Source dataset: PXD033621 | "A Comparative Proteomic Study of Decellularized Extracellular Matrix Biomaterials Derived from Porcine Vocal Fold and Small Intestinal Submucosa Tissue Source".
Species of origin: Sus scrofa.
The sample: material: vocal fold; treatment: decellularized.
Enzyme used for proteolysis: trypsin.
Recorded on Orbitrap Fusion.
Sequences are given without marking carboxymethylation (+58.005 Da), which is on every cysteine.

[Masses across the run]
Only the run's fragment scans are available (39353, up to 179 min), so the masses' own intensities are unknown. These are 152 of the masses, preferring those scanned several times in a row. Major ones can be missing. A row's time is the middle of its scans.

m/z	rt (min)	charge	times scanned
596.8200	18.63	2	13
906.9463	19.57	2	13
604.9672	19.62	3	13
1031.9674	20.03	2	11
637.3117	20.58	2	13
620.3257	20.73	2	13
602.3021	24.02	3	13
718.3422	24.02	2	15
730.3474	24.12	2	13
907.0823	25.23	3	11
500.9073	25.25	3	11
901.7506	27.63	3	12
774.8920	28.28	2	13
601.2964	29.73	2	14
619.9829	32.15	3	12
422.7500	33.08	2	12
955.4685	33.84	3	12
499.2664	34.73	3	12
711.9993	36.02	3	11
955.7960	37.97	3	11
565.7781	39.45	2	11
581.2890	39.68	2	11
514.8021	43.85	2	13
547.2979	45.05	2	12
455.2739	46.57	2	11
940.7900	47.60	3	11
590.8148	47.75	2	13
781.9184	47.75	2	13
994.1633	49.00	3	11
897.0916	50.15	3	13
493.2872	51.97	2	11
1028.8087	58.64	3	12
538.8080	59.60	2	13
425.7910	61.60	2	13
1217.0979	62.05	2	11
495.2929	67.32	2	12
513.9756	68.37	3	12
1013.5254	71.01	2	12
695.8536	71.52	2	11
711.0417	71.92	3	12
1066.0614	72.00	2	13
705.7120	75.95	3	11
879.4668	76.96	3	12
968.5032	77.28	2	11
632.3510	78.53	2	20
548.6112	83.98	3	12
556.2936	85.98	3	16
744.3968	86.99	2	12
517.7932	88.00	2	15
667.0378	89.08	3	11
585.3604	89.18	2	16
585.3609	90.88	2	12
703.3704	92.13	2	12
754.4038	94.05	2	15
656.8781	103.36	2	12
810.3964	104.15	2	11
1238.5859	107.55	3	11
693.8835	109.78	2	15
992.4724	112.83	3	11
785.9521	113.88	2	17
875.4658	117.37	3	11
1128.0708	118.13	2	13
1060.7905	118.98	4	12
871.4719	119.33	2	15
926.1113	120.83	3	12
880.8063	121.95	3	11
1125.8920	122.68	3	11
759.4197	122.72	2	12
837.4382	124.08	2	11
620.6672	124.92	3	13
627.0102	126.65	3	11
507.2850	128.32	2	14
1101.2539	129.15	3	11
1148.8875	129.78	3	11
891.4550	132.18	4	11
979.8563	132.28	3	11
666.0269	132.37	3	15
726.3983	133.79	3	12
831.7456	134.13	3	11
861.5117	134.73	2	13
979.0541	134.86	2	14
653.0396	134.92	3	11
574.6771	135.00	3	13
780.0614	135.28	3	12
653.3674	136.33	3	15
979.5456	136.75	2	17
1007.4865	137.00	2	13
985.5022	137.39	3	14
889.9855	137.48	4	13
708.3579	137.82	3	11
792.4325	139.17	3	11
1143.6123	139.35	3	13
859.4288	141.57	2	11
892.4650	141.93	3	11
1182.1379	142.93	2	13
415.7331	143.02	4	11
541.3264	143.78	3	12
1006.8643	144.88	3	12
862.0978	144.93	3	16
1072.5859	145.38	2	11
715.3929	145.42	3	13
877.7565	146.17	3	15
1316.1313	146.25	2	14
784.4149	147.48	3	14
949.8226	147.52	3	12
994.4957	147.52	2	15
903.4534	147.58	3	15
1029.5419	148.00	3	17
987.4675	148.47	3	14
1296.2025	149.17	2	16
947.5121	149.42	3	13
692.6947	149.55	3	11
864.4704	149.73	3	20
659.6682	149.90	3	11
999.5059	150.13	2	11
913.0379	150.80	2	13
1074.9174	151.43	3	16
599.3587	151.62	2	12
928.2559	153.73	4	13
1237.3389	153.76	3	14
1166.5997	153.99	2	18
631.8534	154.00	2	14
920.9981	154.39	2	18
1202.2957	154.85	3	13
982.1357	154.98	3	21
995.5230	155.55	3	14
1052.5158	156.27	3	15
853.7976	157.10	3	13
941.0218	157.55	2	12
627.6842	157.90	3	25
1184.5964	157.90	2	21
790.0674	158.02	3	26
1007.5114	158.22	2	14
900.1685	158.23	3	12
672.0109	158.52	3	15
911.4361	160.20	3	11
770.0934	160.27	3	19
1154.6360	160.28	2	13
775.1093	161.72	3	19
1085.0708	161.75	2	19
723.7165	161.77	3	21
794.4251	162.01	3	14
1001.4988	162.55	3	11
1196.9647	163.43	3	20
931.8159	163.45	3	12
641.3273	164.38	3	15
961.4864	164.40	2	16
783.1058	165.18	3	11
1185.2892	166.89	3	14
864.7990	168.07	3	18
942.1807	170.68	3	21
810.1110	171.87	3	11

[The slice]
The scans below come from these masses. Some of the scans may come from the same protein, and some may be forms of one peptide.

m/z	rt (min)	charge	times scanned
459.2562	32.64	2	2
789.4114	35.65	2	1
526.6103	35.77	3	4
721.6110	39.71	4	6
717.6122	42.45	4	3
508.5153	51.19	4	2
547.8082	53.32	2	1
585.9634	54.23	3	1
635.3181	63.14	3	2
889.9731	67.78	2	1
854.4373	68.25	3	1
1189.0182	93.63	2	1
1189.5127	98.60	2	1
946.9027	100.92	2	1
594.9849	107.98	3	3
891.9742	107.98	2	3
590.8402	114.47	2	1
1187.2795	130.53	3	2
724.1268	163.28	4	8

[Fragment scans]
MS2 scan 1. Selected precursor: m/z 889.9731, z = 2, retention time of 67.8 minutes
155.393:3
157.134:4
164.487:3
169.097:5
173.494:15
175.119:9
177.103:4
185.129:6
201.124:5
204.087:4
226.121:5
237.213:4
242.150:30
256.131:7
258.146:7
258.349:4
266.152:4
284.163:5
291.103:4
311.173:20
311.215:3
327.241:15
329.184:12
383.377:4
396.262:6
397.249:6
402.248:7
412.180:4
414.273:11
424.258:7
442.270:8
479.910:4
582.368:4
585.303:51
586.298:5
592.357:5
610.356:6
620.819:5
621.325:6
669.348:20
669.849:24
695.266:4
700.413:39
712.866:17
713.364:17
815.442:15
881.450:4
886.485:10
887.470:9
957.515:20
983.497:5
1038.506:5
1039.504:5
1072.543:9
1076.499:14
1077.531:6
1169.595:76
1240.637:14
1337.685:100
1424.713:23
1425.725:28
Proposed peptides:
1. LAGLSPAPDAADGGLAGAVR [99%]
Explained peaks:
* 175.119 = y1
* 402.248 = y4
* 700.413 = y8
* 815.442 = y9
* 886.485 = y10
* 957.515 = y11
* 1072.543 = y12
* 1169.595 = y13
* 585.303 = y13²⁺
* 1240.637 = y14
* 620.819 = y14²⁺
* 1337.685 = y15
* 669.348 = y15²⁺
* 1424.713 = y16
* 712.866 = y16²⁺
* 185.129 = b2
* 242.150 = b3
* 442.270 = b5
* 610.356 = b7
* 424.258 = b5-H2O
* 592.357 = b7-H2O
* 157.134 = a2
* 414.273 = a5
* 881.450 = prec-NH3²⁺
* 169.097 = internal PA
* 201.124 = internal LS
* 256.131 = internal SPA
* 258.146 = internal GLS
* 266.152 = internal PAP
* 329.184 = internal AGLS
* 621.325 = y14²⁺ isotope
* 669.849 = y15²⁺ isotope
* 713.364 = y16²⁺ isotope
* 1425.725 = y16 isotope

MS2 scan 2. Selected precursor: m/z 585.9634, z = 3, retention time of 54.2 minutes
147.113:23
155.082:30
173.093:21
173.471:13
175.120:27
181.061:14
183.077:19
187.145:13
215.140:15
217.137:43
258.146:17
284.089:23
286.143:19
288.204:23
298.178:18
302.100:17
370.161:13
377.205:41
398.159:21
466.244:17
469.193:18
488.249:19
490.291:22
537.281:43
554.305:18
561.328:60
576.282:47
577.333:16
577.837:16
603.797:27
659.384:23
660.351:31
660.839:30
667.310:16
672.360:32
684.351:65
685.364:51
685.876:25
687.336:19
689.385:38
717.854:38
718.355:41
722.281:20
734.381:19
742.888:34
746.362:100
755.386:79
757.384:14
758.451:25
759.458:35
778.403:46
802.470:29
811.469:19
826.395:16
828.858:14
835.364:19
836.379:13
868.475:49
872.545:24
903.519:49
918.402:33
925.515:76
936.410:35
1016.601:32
Proposed peptides:
1. EAADSEHLTLQALTEK [99%]
Explained peaks:
* 147.113 = y1
* 377.205 = y3
* 490.291 = y4
* 561.328 = y5
* 689.385 = y6
* 802.470 = y7
* 903.519 = y8
* 1016.601 = y9
* 577.333 = y10²⁺
* 685.364 = y12²⁺
* 742.888 = y13²⁺
* 778.403 = y14²⁺
* 258.146 = y2-H2O
* 672.360 = y6-NH3
* 734.381 = y13-NH3²⁺
* 183.077 = b2-H2O
* 722.281 = b7-H2O
* 835.364 = b8-H2O
* 936.410 = b9-H2O
* 173.093 = a2
* 577.837 = y10²⁺ isotope

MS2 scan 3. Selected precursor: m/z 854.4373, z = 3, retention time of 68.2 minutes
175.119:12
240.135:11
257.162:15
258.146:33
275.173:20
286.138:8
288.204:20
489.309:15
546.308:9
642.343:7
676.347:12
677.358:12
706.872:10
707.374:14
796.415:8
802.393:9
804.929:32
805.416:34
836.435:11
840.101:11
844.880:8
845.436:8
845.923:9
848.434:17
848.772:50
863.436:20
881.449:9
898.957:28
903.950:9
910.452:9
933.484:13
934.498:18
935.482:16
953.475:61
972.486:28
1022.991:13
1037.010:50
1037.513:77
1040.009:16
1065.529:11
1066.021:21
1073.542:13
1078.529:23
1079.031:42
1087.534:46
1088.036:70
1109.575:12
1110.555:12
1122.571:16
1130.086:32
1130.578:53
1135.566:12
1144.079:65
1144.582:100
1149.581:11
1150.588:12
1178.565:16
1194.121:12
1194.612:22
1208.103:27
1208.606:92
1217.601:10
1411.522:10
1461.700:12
Proposed peptides:
1. AAALRPEEDGVFRPSEAFETLQK [99%]
Explained peaks:
* 275.173 = y2
* 489.309 = y4
* 1149.581 = y10
* 804.929 = y14²⁺
* 1040.009 = y18²⁺
* 953.475 = b9
* 1109.575 = b11
* 706.872 = b13²⁺
* 863.436 = b16²⁺
* 898.957 = b17²⁺
* 972.486 = b18²⁺
* 1037.010 = b19²⁺
* 1087.534 = b20²⁺
* 1144.079 = b21²⁺
* 1208.103 = b22²⁺
* 257.162 = y2-H2O
* 258.146 = y2-NH3
* 796.415 = y14-NH3²⁺
* 1078.529 = b20-H2O²⁺
* 1079.031 = b20-NH3²⁺
* 1135.566 = b21-NH3²⁺
* 848.434 = prec-H2O³⁺
* 848.772 = prec-NH3³⁺
* 707.374 = b13²⁺ isotope
* 1037.513 = b19²⁺ isotope
* 1088.036 = b20²⁺ isotope
* 1144.582 = b21²⁺ isotope
* 1150.588 = y10 isotope

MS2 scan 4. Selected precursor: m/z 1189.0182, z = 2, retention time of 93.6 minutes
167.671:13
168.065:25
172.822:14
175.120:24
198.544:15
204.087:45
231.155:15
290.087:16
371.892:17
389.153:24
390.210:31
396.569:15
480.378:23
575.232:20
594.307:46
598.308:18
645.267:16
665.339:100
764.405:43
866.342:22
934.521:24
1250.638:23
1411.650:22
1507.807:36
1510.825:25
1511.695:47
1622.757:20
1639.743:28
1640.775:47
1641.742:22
Proposed peptides:
1. AGMEWYQTCSNNGLVAGFQSR [99%]
Explained peaks:
* 175.120 = y1
* 390.210 = y3
* 594.307 = y5
* 665.339 = y6
* 764.405 = y7
* 934.521 = y9
* 1511.695 = y14
* 1639.743 = y15
* 389.153 = b4
* 575.232 = b5
* 866.342 = b7

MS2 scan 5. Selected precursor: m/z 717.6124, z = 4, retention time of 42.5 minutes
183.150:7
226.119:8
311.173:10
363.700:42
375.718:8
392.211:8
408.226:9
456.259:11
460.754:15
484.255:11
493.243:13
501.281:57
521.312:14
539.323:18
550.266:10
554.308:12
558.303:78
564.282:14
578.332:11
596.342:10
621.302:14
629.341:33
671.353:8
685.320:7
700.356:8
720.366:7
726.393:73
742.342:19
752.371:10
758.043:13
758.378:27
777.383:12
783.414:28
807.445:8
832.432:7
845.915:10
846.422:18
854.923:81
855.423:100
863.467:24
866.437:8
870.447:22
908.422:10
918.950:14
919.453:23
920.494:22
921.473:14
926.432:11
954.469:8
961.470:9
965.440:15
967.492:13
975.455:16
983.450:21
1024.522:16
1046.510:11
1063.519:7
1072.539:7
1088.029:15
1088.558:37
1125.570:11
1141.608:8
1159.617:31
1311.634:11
Proposed peptides:
1. [Gln->pyro-Glu]-QVQQELQELEMQIQQLSSELQAQR [35%]
Explained peaks:
* 1159.617 = y10
* 726.393 = y6-H2O
* 363.700 = y6-H2O²⁺
* 1141.608 = y10-H2O
* 311.173 = a3

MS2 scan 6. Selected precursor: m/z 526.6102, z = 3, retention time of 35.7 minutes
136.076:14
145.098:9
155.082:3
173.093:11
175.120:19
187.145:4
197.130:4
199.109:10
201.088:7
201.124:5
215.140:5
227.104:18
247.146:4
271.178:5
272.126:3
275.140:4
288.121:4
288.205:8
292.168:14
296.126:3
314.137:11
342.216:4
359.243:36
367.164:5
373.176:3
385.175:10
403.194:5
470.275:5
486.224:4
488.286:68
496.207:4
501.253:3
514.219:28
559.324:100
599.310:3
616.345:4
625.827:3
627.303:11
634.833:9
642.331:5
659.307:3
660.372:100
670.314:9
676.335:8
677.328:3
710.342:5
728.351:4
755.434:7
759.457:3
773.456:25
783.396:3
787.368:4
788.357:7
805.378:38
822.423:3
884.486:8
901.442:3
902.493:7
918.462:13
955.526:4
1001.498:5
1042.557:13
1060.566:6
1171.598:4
Proposed peptides:
1. YKPESAELTAEAIR [99%]
Explained peaks:
* 175.120 = y1
* 288.205 = y2
* 359.243 = y3
* 488.286 = y4
* 559.324 = y5
* 660.372 = y6
* 773.456 = y7
* 902.493 = y8
* 1060.566 = y10
* 292.168 = b2
* 676.335 = b6
* 805.378 = b7
* 403.194 = b7²⁺
* 918.462 = b8
* 271.178 = y2-NH3
* 342.216 = y3-NH3
* 470.275 = y4-H2O
* 884.486 = y8-H2O
* 955.526 = y9-H2O
* 1042.557 = y10-H2O
* 1171.598 = y11-H2O
* 634.833 = y12-H2O²⁺
* 275.140 = b2-NH3
* 659.307 = b6-NH3
* 787.368 = b7-H2O
* 788.357 = b7-NH3
* 901.442 = b8-NH3
* 1001.498 = b9-H2O
* 501.253 = b9-H2O²⁺
* 145.098 = internal TA-CO
* 155.082 = internal TA-H2O
* 173.093 = internal TA
* 187.145 = internal LT-CO
* 197.130 = internal LT-H2O
* 199.109 = internal PE-CO
* 201.088 = internal AE
* 215.140 = internal LT
* 227.104 = internal PE
* 272.126 = internal AEA
* 288.121 = internal ESA
* 296.126 = internal PES-H2O
* 314.137 = internal PES
* 373.176 = internal TAEA
* 385.175 = internal PESA
* 514.219 = internal PESAE
* 627.303 = internal PESAEL
* 136.076 = Imm-Y

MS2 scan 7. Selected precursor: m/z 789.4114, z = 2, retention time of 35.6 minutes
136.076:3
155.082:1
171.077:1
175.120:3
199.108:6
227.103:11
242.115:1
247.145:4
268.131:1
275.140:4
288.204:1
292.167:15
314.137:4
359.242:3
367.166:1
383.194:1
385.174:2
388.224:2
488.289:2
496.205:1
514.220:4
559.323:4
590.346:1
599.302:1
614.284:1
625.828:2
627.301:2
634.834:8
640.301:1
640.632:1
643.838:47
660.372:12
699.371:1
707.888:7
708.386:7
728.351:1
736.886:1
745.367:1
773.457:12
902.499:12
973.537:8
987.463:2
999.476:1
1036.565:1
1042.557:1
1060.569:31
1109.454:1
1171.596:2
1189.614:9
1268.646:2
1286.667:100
Same neutral mass as scan 6, at another charge and at about the same time. Recurring here: scan 6's y2, y3, y4, y5, y6, y7, y8 and y10.
Proposed peptides:
1. YKPESAELTAEAIR [99%]
Explained peaks:
* 175.120 = y1
* 288.204 = y2
* 359.242 = y3
* 488.289 = y4
* 559.323 = y5
* 660.372 = y6
* 773.457 = y7
* 902.499 = y8
* 973.537 = y9
* 1060.569 = y10
* 1189.614 = y11
* 1286.667 = y12
* 643.838 = y12²⁺
* 707.888 = y13²⁺
* 292.167 = b2
* 1042.557 = y10-H2O
* 1171.596 = y11-H2O
* 1268.646 = y12-H2O
* 634.834 = y12-H2O²⁺
* 699.371 = y13-NH3²⁺
* 275.140 = b2-NH3
* 199.108 = internal PE-CO
* 227.103 = internal PE
* 314.137 = internal PES
* 385.174 = internal PESA
* 514.220 = internal PESAE
* 627.301 = internal PESAEL
* 136.076 = Imm-Y
* 708.386 = y13²⁺ isotope

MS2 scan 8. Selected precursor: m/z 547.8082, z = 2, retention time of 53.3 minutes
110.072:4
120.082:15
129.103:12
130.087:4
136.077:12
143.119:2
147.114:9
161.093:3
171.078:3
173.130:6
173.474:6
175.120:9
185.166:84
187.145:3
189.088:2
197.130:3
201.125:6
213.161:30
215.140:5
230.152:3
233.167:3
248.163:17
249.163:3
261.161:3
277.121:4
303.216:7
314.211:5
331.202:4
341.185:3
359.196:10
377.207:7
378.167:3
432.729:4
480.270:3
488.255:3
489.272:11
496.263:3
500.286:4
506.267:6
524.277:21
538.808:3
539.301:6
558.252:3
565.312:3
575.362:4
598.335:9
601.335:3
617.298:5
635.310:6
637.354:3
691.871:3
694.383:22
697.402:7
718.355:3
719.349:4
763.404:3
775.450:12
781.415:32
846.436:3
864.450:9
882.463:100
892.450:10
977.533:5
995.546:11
Proposed peptides:
1. VLTSGIFETK [99%]
Explained peaks:
* 147.114 = y1
* 248.163 = y2
* 377.207 = y3
* 524.277 = y4
* 637.354 = y5
* 694.383 = y6
* 781.415 = y7
* 882.463 = y8
* 995.546 = y9
* 213.161 = b2
* 314.211 = b3
* 129.103 = y1-H2O
* 130.087 = y1-NH3
* 230.152 = y2-H2O
* 359.196 = y3-H2O
* 506.267 = y4-H2O
* 763.404 = y7-H2O
* 864.450 = y8-H2O
* 432.729 = y8-H2O²⁺
* 977.533 = y9-H2O
* 489.272 = y9-H2O²⁺
* 185.166 = a2
* 538.808 = prec-H2O²⁺
* 539.301 = prec-NH3²⁺
* 161.093 = internal TS-CO
* 171.078 = internal TS-H2O
* 187.145 = internal LT-CO
* 189.088 = internal TS
* 197.130 = internal LT-H2O
* 215.140 = internal LT
* 233.167 = internal IF-CO
* 261.161 = internal IF
* 277.121 = internal FE
* 378.167 = internal FET
* 120.082 = Imm-F

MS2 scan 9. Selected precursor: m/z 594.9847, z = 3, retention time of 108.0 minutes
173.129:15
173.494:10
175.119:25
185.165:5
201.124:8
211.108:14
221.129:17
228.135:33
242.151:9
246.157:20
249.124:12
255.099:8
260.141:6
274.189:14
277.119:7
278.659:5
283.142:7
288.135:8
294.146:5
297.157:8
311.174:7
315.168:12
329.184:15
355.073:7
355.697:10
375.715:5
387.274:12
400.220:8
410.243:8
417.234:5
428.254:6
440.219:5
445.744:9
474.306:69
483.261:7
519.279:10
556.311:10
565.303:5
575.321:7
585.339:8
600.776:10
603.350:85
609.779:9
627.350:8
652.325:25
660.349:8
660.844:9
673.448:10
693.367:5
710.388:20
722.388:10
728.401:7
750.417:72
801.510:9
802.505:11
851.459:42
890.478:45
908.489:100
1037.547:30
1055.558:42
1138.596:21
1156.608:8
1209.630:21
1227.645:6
Proposed peptides:
1. VQSLQATFGTFESIVR [99%]
Explained peaks:
* 175.119 = y1
* 274.189 = y2
* 387.274 = y3
* 474.306 = y4
* 603.350 = y5
* 750.417 = y6
* 375.715 = y6²⁺
* 851.459 = y7
* 908.489 = y8
* 1055.558 = y9
* 1156.608 = y10
* 1227.645 = y11
* 228.135 = b2
* 315.168 = b3
* 428.254 = b4
* 556.311 = b5
* 627.350 = b6
* 728.401 = b7
* 585.339 = y5-H2O
* 417.234 = y7-H2O²⁺
* 890.478 = y8-H2O
* 445.744 = y8-H2O²⁺
* 1037.547 = y9-H2O
* 519.279 = y9-H2O²⁺
* 1138.596 = y10-H2O
* 1209.630 = y11-H2O
* 211.108 = b2-NH3
* 297.157 = b3-H2O
* 410.243 = b4-H2O
* 710.388 = b7-H2O
* 173.129 = internal SL-CO
* 201.124 = internal SL
* 221.129 = internal TF-CO
* 242.151 = internal LQ
* 249.124 = internal TF
* 277.119 = internal FE
* 311.174 = internal QSL-H2O
* 329.184 = internal QSL
* 400.220 = internal SLQA

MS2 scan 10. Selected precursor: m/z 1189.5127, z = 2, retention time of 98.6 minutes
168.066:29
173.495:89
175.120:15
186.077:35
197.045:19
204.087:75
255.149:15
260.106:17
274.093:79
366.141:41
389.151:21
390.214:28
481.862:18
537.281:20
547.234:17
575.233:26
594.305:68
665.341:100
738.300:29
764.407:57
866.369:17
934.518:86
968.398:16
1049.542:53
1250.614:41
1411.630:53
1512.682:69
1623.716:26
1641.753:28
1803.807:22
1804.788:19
Relative to scan 4, the neutral mass is about 0.99 Da heavier. Shared peaks include that scan's b4, b5, y1, y3, y5, y6, y7 and y9. Shifted by that mass: scan 4's y14 to 1512.682.
Proposed peptides:
1. AGMEWYQTCSNN[Deamidated]GLVAGFQSR [99%]
Explained peaks:
* 175.120 = y1
* 390.214 = y3
* 537.281 = y4
* 594.305 = y5
* 665.341 = y6
* 764.407 = y7
* 934.518 = y9
* 1049.542 = y10
* 1250.614 = y12
* 1411.630 = y13
* 1512.682 = y14
* 1803.807 = y16
* 260.106 = b3
* 389.151 = b4
* 575.233 = b5
* 738.300 = b6
* 866.369 = b7
* 1623.716 = y15-NH3
* 547.234 = a5

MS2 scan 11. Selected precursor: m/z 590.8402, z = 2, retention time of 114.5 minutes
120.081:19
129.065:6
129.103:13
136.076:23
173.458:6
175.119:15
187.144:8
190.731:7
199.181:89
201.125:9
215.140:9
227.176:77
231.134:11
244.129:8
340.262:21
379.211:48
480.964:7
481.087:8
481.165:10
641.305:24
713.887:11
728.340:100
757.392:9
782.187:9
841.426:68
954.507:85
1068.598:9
Proposed peptides:
1. LLLLSFDGFR [99%]
Explained peaks:
* 175.119 = y1
* 379.211 = y3
* 641.305 = y5
* 728.340 = y6
* 841.426 = y7
* 954.507 = y8
* 227.176 = b2
* 340.262 = b3
* 199.181 = a2
* 201.125 = internal LS
* 120.081 = Imm-F

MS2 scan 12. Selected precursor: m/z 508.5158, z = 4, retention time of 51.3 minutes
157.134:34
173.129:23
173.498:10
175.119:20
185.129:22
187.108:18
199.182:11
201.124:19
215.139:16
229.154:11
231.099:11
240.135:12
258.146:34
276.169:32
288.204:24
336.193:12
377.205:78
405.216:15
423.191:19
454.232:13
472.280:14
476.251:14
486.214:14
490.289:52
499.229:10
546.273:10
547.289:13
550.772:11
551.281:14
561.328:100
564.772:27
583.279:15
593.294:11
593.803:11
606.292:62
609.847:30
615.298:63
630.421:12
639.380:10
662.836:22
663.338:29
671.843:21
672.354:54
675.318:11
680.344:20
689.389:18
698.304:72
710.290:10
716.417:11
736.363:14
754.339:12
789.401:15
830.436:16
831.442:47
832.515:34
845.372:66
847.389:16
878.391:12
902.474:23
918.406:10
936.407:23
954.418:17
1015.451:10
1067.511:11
Against scan 2, the neutral mass is about 275.17 Da heavier. The peaks in common include scan 2's y3, y4, y5 and y6.
Proposed peptides:
1. FKEAADSEHLTLQALTEK [99%]
Explained peaks:
* 377.205 = y3
* 490.289 = y4
* 561.328 = y5
* 689.389 = y6
* 276.169 = b2
* 405.216 = b3
* 476.251 = b4
* 547.289 = b5
* 878.391 = b8
* 1015.451 = b9
* 564.772 = b10²⁺
* 615.298 = b11²⁺
* 671.843 = b12²⁺
* 258.146 = y2-H2O
* 472.280 = y4-H2O
* 672.354 = y6-NH3
* 336.193 = y6-H2O²⁺
* 499.229 = b9-H2O²⁺
* 606.292 = b11-H2O²⁺
* 662.836 = b12-H2O²⁺
* 157.134 = internal AL-CO
* 185.129 = internal AL
* 215.139 = internal LT
* 231.099 = internal TE
* 663.338 = b12-H2O²⁺ isotope

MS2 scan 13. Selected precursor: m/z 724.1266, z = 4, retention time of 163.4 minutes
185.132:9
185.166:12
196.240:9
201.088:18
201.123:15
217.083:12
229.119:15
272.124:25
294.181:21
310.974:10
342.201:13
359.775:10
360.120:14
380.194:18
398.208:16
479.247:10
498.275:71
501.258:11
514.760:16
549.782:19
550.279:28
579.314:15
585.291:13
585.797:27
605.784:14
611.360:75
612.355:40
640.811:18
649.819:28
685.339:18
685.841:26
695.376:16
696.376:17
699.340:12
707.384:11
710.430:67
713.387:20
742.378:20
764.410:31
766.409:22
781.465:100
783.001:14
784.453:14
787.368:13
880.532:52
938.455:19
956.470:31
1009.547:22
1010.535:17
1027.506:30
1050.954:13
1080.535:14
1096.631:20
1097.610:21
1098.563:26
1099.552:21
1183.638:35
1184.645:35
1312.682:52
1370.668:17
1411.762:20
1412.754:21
Proposed peptides:
1. TGPAATTLADGAAAEALVESSEVAVIGFFK [90%]
Explained peaks:
* 294.181 = y2
* 498.275 = y4
* 611.360 = y5
* 710.430 = y6
* 781.465 = y7
* 880.532 = y8
* 1096.631 = y10
* 1183.638 = y11
* 1312.682 = y12
* 1411.762 = y13
* 398.208 = b5
* 713.387 = b8
* 956.470 = b11
* 1027.506 = b12
* 1098.563 = b13
* 380.194 = b5-H2O
* 695.376 = b8-H2O
* 766.409 = b9-H2O
* 938.455 = b11-H2O
* 1080.535 = b13-H2O
* 201.088 = internal AE
* 201.123 = internal VE-CO
* 217.083 = internal ES
* 229.119 = internal VE
* 272.124 = internal AAE
* 342.201 = internal LVE
* 1184.645 = y11 isotope
* 1412.754 = y13 isotope

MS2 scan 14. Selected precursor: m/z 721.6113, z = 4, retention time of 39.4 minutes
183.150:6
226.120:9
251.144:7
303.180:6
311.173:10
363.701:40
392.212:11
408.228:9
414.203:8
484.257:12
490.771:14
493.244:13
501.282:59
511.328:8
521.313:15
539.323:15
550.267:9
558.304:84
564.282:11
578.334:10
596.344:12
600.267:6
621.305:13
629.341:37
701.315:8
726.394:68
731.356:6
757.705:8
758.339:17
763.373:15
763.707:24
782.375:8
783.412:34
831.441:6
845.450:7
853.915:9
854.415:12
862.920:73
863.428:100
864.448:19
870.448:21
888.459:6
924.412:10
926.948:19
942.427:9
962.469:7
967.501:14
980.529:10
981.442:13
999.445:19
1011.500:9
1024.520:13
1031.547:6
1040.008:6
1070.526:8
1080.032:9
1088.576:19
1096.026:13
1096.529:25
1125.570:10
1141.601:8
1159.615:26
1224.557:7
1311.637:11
Proposed peptides: no peptide assigned

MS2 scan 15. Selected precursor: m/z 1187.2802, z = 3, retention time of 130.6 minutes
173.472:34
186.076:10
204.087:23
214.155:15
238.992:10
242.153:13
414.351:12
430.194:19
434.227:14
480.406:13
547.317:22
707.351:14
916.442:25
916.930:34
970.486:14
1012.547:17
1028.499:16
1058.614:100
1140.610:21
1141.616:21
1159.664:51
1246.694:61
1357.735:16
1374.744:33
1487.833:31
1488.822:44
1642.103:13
Proposed peptides:
1. QIPFPSGTALQADSMVSENVIQSTPVTTILSEAK [90%]
Explained peaks:
* 434.227 = y4
* 547.317 = y5
* 1058.614 = y10
* 1159.664 = y11
* 1246.694 = y12
* 1374.744 = y13
* 1487.833 = y14
* 242.153 = b2
* 1012.547 = b10
* 1140.610 = b11
* 1357.735 = y13-NH3
* 214.155 = a2
* 430.194 = internal VSEN
* 1141.616 = b11 isotope

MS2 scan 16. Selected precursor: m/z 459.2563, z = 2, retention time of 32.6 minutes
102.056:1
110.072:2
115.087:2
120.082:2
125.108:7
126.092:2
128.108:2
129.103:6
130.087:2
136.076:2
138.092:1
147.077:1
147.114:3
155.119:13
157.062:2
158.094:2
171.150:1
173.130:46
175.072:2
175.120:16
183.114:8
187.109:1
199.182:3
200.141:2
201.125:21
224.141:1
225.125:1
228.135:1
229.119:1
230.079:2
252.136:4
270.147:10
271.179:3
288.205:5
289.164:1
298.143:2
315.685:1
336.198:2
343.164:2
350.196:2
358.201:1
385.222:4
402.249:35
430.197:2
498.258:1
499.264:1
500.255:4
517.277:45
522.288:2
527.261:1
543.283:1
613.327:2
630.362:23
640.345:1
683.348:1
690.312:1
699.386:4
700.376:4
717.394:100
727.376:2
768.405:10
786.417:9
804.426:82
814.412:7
Proposed peptides:
1. LSSLDNLR [99%]
Explained peaks:
* 175.120 = y1
* 288.205 = y2
* 402.249 = y3
* 517.277 = y4
* 630.362 = y5
* 315.685 = y5²⁺
* 717.394 = y6
* 804.426 = y7
* 201.125 = b2
* 158.094 = y1-NH3
* 271.179 = y2-NH3
* 385.222 = y3-NH3
* 499.264 = y4-H2O
* 500.255 = y4-NH3
* 699.386 = y6-H2O
* 350.196 = y6-H2O²⁺
* 786.417 = y7-H2O
* 183.114 = b2-H2O
* 270.147 = b3-H2O
* 498.258 = b5-H2O
* 173.130 = a2
* 147.077 = internal SS-CO
* 157.062 = internal SS-H2O
* 175.072 = internal SS
* 200.141 = internal NL-CO
* 228.135 = internal NL
* 229.119 = internal LD
* 230.079 = internal DN
* 343.164 = internal LDN
* 430.197 = internal SLDN

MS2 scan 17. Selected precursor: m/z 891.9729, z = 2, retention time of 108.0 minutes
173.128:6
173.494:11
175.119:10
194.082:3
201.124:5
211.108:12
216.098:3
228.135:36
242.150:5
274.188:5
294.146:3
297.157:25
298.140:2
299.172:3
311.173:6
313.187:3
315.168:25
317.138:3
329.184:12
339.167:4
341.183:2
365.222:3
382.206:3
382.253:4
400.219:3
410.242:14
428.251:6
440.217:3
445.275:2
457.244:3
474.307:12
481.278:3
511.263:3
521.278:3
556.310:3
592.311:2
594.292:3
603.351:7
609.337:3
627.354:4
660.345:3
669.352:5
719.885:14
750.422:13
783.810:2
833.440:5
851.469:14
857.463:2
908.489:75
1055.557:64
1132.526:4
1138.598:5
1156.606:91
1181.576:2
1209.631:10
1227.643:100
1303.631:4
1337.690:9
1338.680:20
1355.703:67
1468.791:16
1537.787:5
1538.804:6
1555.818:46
The same neutral mass as scan 9, in a different charge state and at about the same time. Recurring here: that scan's y4, y5, y6, y7, y8, y9, y10 and y11.
Proposed peptides:
1. VQSLQATFGTFESIVR [99%]
Explained peaks:
* 175.119 = y1
* 274.188 = y2
* 474.307 = y4
* 603.351 = y5
* 750.422 = y6
* 851.469 = y7
* 908.489 = y8
* 1055.557 = y9
* 1156.606 = y10
* 1227.643 = y11
* 1355.703 = y12
* 1468.791 = y13
* 1555.818 = y14
* 228.135 = b2
* 315.168 = b3
* 428.251 = b4
* 556.310 = b5
* 627.354 = b6
* 1138.598 = y10-H2O
* 1209.631 = y11-H2O
* 1337.690 = y12-H2O
* 1338.680 = y12-NH3
* 669.352 = y12-H2O²⁺
* 1537.787 = y14-H2O
* 1538.804 = y14-NH3
* 211.108 = b2-NH3
* 297.157 = b3-H2O
* 298.140 = b3-NH3
* 410.242 = b4-H2O
* 609.337 = b6-H2O
* 857.463 = b8-H2O
* 173.128 = internal SL-CO
* 201.124 = internal SL
* 216.098 = internal QS
* 242.150 = internal LQ
* 311.173 = internal QSL-H2O
* 313.187 = internal LQA
* 329.184 = internal QSL
* 400.219 = internal SLQA
* 457.244 = internal QSLQ

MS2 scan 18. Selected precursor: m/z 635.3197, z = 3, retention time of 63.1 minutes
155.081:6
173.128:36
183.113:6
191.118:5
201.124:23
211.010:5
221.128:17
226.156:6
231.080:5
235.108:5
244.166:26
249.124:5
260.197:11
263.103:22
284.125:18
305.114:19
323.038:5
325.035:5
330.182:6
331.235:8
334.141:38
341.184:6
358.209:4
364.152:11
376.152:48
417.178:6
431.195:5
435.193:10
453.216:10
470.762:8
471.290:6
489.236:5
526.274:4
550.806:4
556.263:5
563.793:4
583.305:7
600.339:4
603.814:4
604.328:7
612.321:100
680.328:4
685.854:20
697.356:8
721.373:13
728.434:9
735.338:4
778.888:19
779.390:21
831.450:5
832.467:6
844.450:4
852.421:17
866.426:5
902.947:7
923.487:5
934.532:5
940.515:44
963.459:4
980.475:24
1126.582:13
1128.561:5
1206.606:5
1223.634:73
Proposed peptides:
1. VTFDAFPGEPDKELNPK [99%]
Explained peaks:
* 244.166 = y2
* 358.209 = y3
* 600.339 = y5
* 728.434 = y6
* 940.515 = y8
* 470.762 = y8²⁺
* 1126.582 = y10
* 563.793 = y10²⁺
* 1223.634 = y11
* 612.321 = y11²⁺
* 685.854 = y12²⁺
* 721.373 = y13²⁺
* 778.888 = y14²⁺
* 852.421 = y15²⁺
* 902.947 = y16²⁺
* 201.124 = b2
* 226.156 = y2-H2O
* 341.184 = y3-NH3
* 923.487 = y8-NH3
* 526.274 = y9-H2O²⁺
* 1206.606 = y11-NH3
* 183.113 = b2-H2O
* 330.182 = b3-H2O
* 173.128 = a2
* 155.081 = internal PG
* 221.128 = internal TF-CO
* 235.108 = internal FD-CO
* 249.124 = internal TF
* 263.103 = internal FD
* 284.125 = internal PGE
* 334.141 = internal FDA
* 364.152 = internal TFD
* 431.195 = internal DAFP
* 435.193 = internal TFDA
* 697.356 = internal PDKELN
* 779.390 = y14²⁺ isotope

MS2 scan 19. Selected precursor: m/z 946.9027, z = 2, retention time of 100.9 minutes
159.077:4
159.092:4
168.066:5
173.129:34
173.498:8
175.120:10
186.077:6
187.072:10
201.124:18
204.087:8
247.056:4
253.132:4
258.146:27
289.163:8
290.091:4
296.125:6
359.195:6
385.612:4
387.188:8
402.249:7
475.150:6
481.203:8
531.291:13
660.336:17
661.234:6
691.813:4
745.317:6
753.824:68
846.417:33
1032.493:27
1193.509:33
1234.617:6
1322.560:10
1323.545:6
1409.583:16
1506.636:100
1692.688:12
Proposed peptides:
1. SLGEPSECWWEEINR [90%]
Explained peaks:
* 175.120 = y1
* 289.163 = y2
* 402.249 = y3
* 531.291 = y4
* 660.336 = y5
* 846.417 = y6
* 1032.493 = y7
* 1193.509 = y8
* 1322.560 = y9
* 1409.583 = y10
* 1506.636 = y11
* 753.824 = y11²⁺
* 1692.688 = y13
* 201.124 = b2
* 258.146 = b3
* 387.188 = b4
* 173.129 = a2
* 359.195 = a4
* 159.077 = internal GE-CO
* 187.072 = internal GE
* 475.150 = internal PSEC
* 661.234 = internal PSECW
* 159.092 = Imm-W

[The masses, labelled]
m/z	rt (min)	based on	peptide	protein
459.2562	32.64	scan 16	LSSLDNLR	Cytoskeleton-associated protein 4 (A0A480YZR2)
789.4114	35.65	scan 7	YKPESAELTAEAIR	Protein disulfide-isomerase (A0A8D0VI39)
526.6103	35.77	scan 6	YKPESAELTAEAIR	Protein disulfide-isomerase (A0A8D0VI39)
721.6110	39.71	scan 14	unknown	-
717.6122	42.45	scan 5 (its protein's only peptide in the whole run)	[Gln->pyro-Glu]-QVQQELQELEMQIQQLSSELQAQR (only a guess)	SFI1, if the peptide is right (rests on one peptide)
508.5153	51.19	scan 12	FKEAADSEHLTLQALTEK	Cytoskeleton-associated protein 4 (A0A480YZR2)
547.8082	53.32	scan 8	VLTSGIFETK	Guanine nucleotide-binding protein G(s) subunit alpha (A0A480UPA5)
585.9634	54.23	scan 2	EAADSEHLTLQALTEK	Cytoskeleton-associated protein 4 (A0A480YZR2)
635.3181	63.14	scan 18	VTFDAFPGEPDKELNPK	AIMP1
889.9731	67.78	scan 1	LAGLSPAPDAADGGLAGAVR	a variant or close relative of Cytoskeleton-associated protein 4 (A0A480YZR2)
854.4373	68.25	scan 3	AAALRPEEDGVFRPSEAFETLQK	Cytoskeleton-associated protein 4 (A0A480YZR2)
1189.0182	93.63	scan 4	AGMEWYQTCSNNGLVAGFQSR	DPT
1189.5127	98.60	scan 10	AGMEWYQTCSNN[Deamidated]GLVAGFQSR	DPT
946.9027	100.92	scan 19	SLGEPSECWWEEINR	DPT
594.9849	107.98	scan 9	VQSLQATFGTFESIVR	Cytoskeleton-associated protein 4 (A0A480YZR2)
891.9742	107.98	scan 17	VQSLQATFGTFESIVR	Cytoskeleton-associated protein 4 (A0A480YZR2)
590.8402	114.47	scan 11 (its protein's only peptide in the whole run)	LLLLSFDGFR	ENPP4 (rests on one peptide)
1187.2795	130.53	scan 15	QIPFPSGTALQADSMVSENVIQSTPVTTILSEAK	AIMP1
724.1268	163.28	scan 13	TGPAATTLADGAAAEALVESSEVAVIGFFK	Protein disulfide-isomerase (A0A8D0VI39)

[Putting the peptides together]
- Scans 1, 2, 3, 9, 12, 16 and 17: 6 peptides of Cytoskeleton-associated protein 4 (A0A480YZR2) or of its close relatives.
- Scans 4, 10 and 19: 2 peptides of Dermatopontin (DPT, P45846). These scans cover residues 65-100 of its 183 residues.
- Scans 6, 7 and 13: 2 peptides of Protein disulfide-isomerase (A0A8D0VI39). These scans cover residues 133-162 and 324-337 of its 505 residues.
- Scans 15 and 18: 2 peptides of Aminoacyl tRNA synthetase complex interacting multifunctional protein 1 (AIMP1, A0A8D0S2R8). These scans cover residues 77-110 and 250-266 of its 343 residues.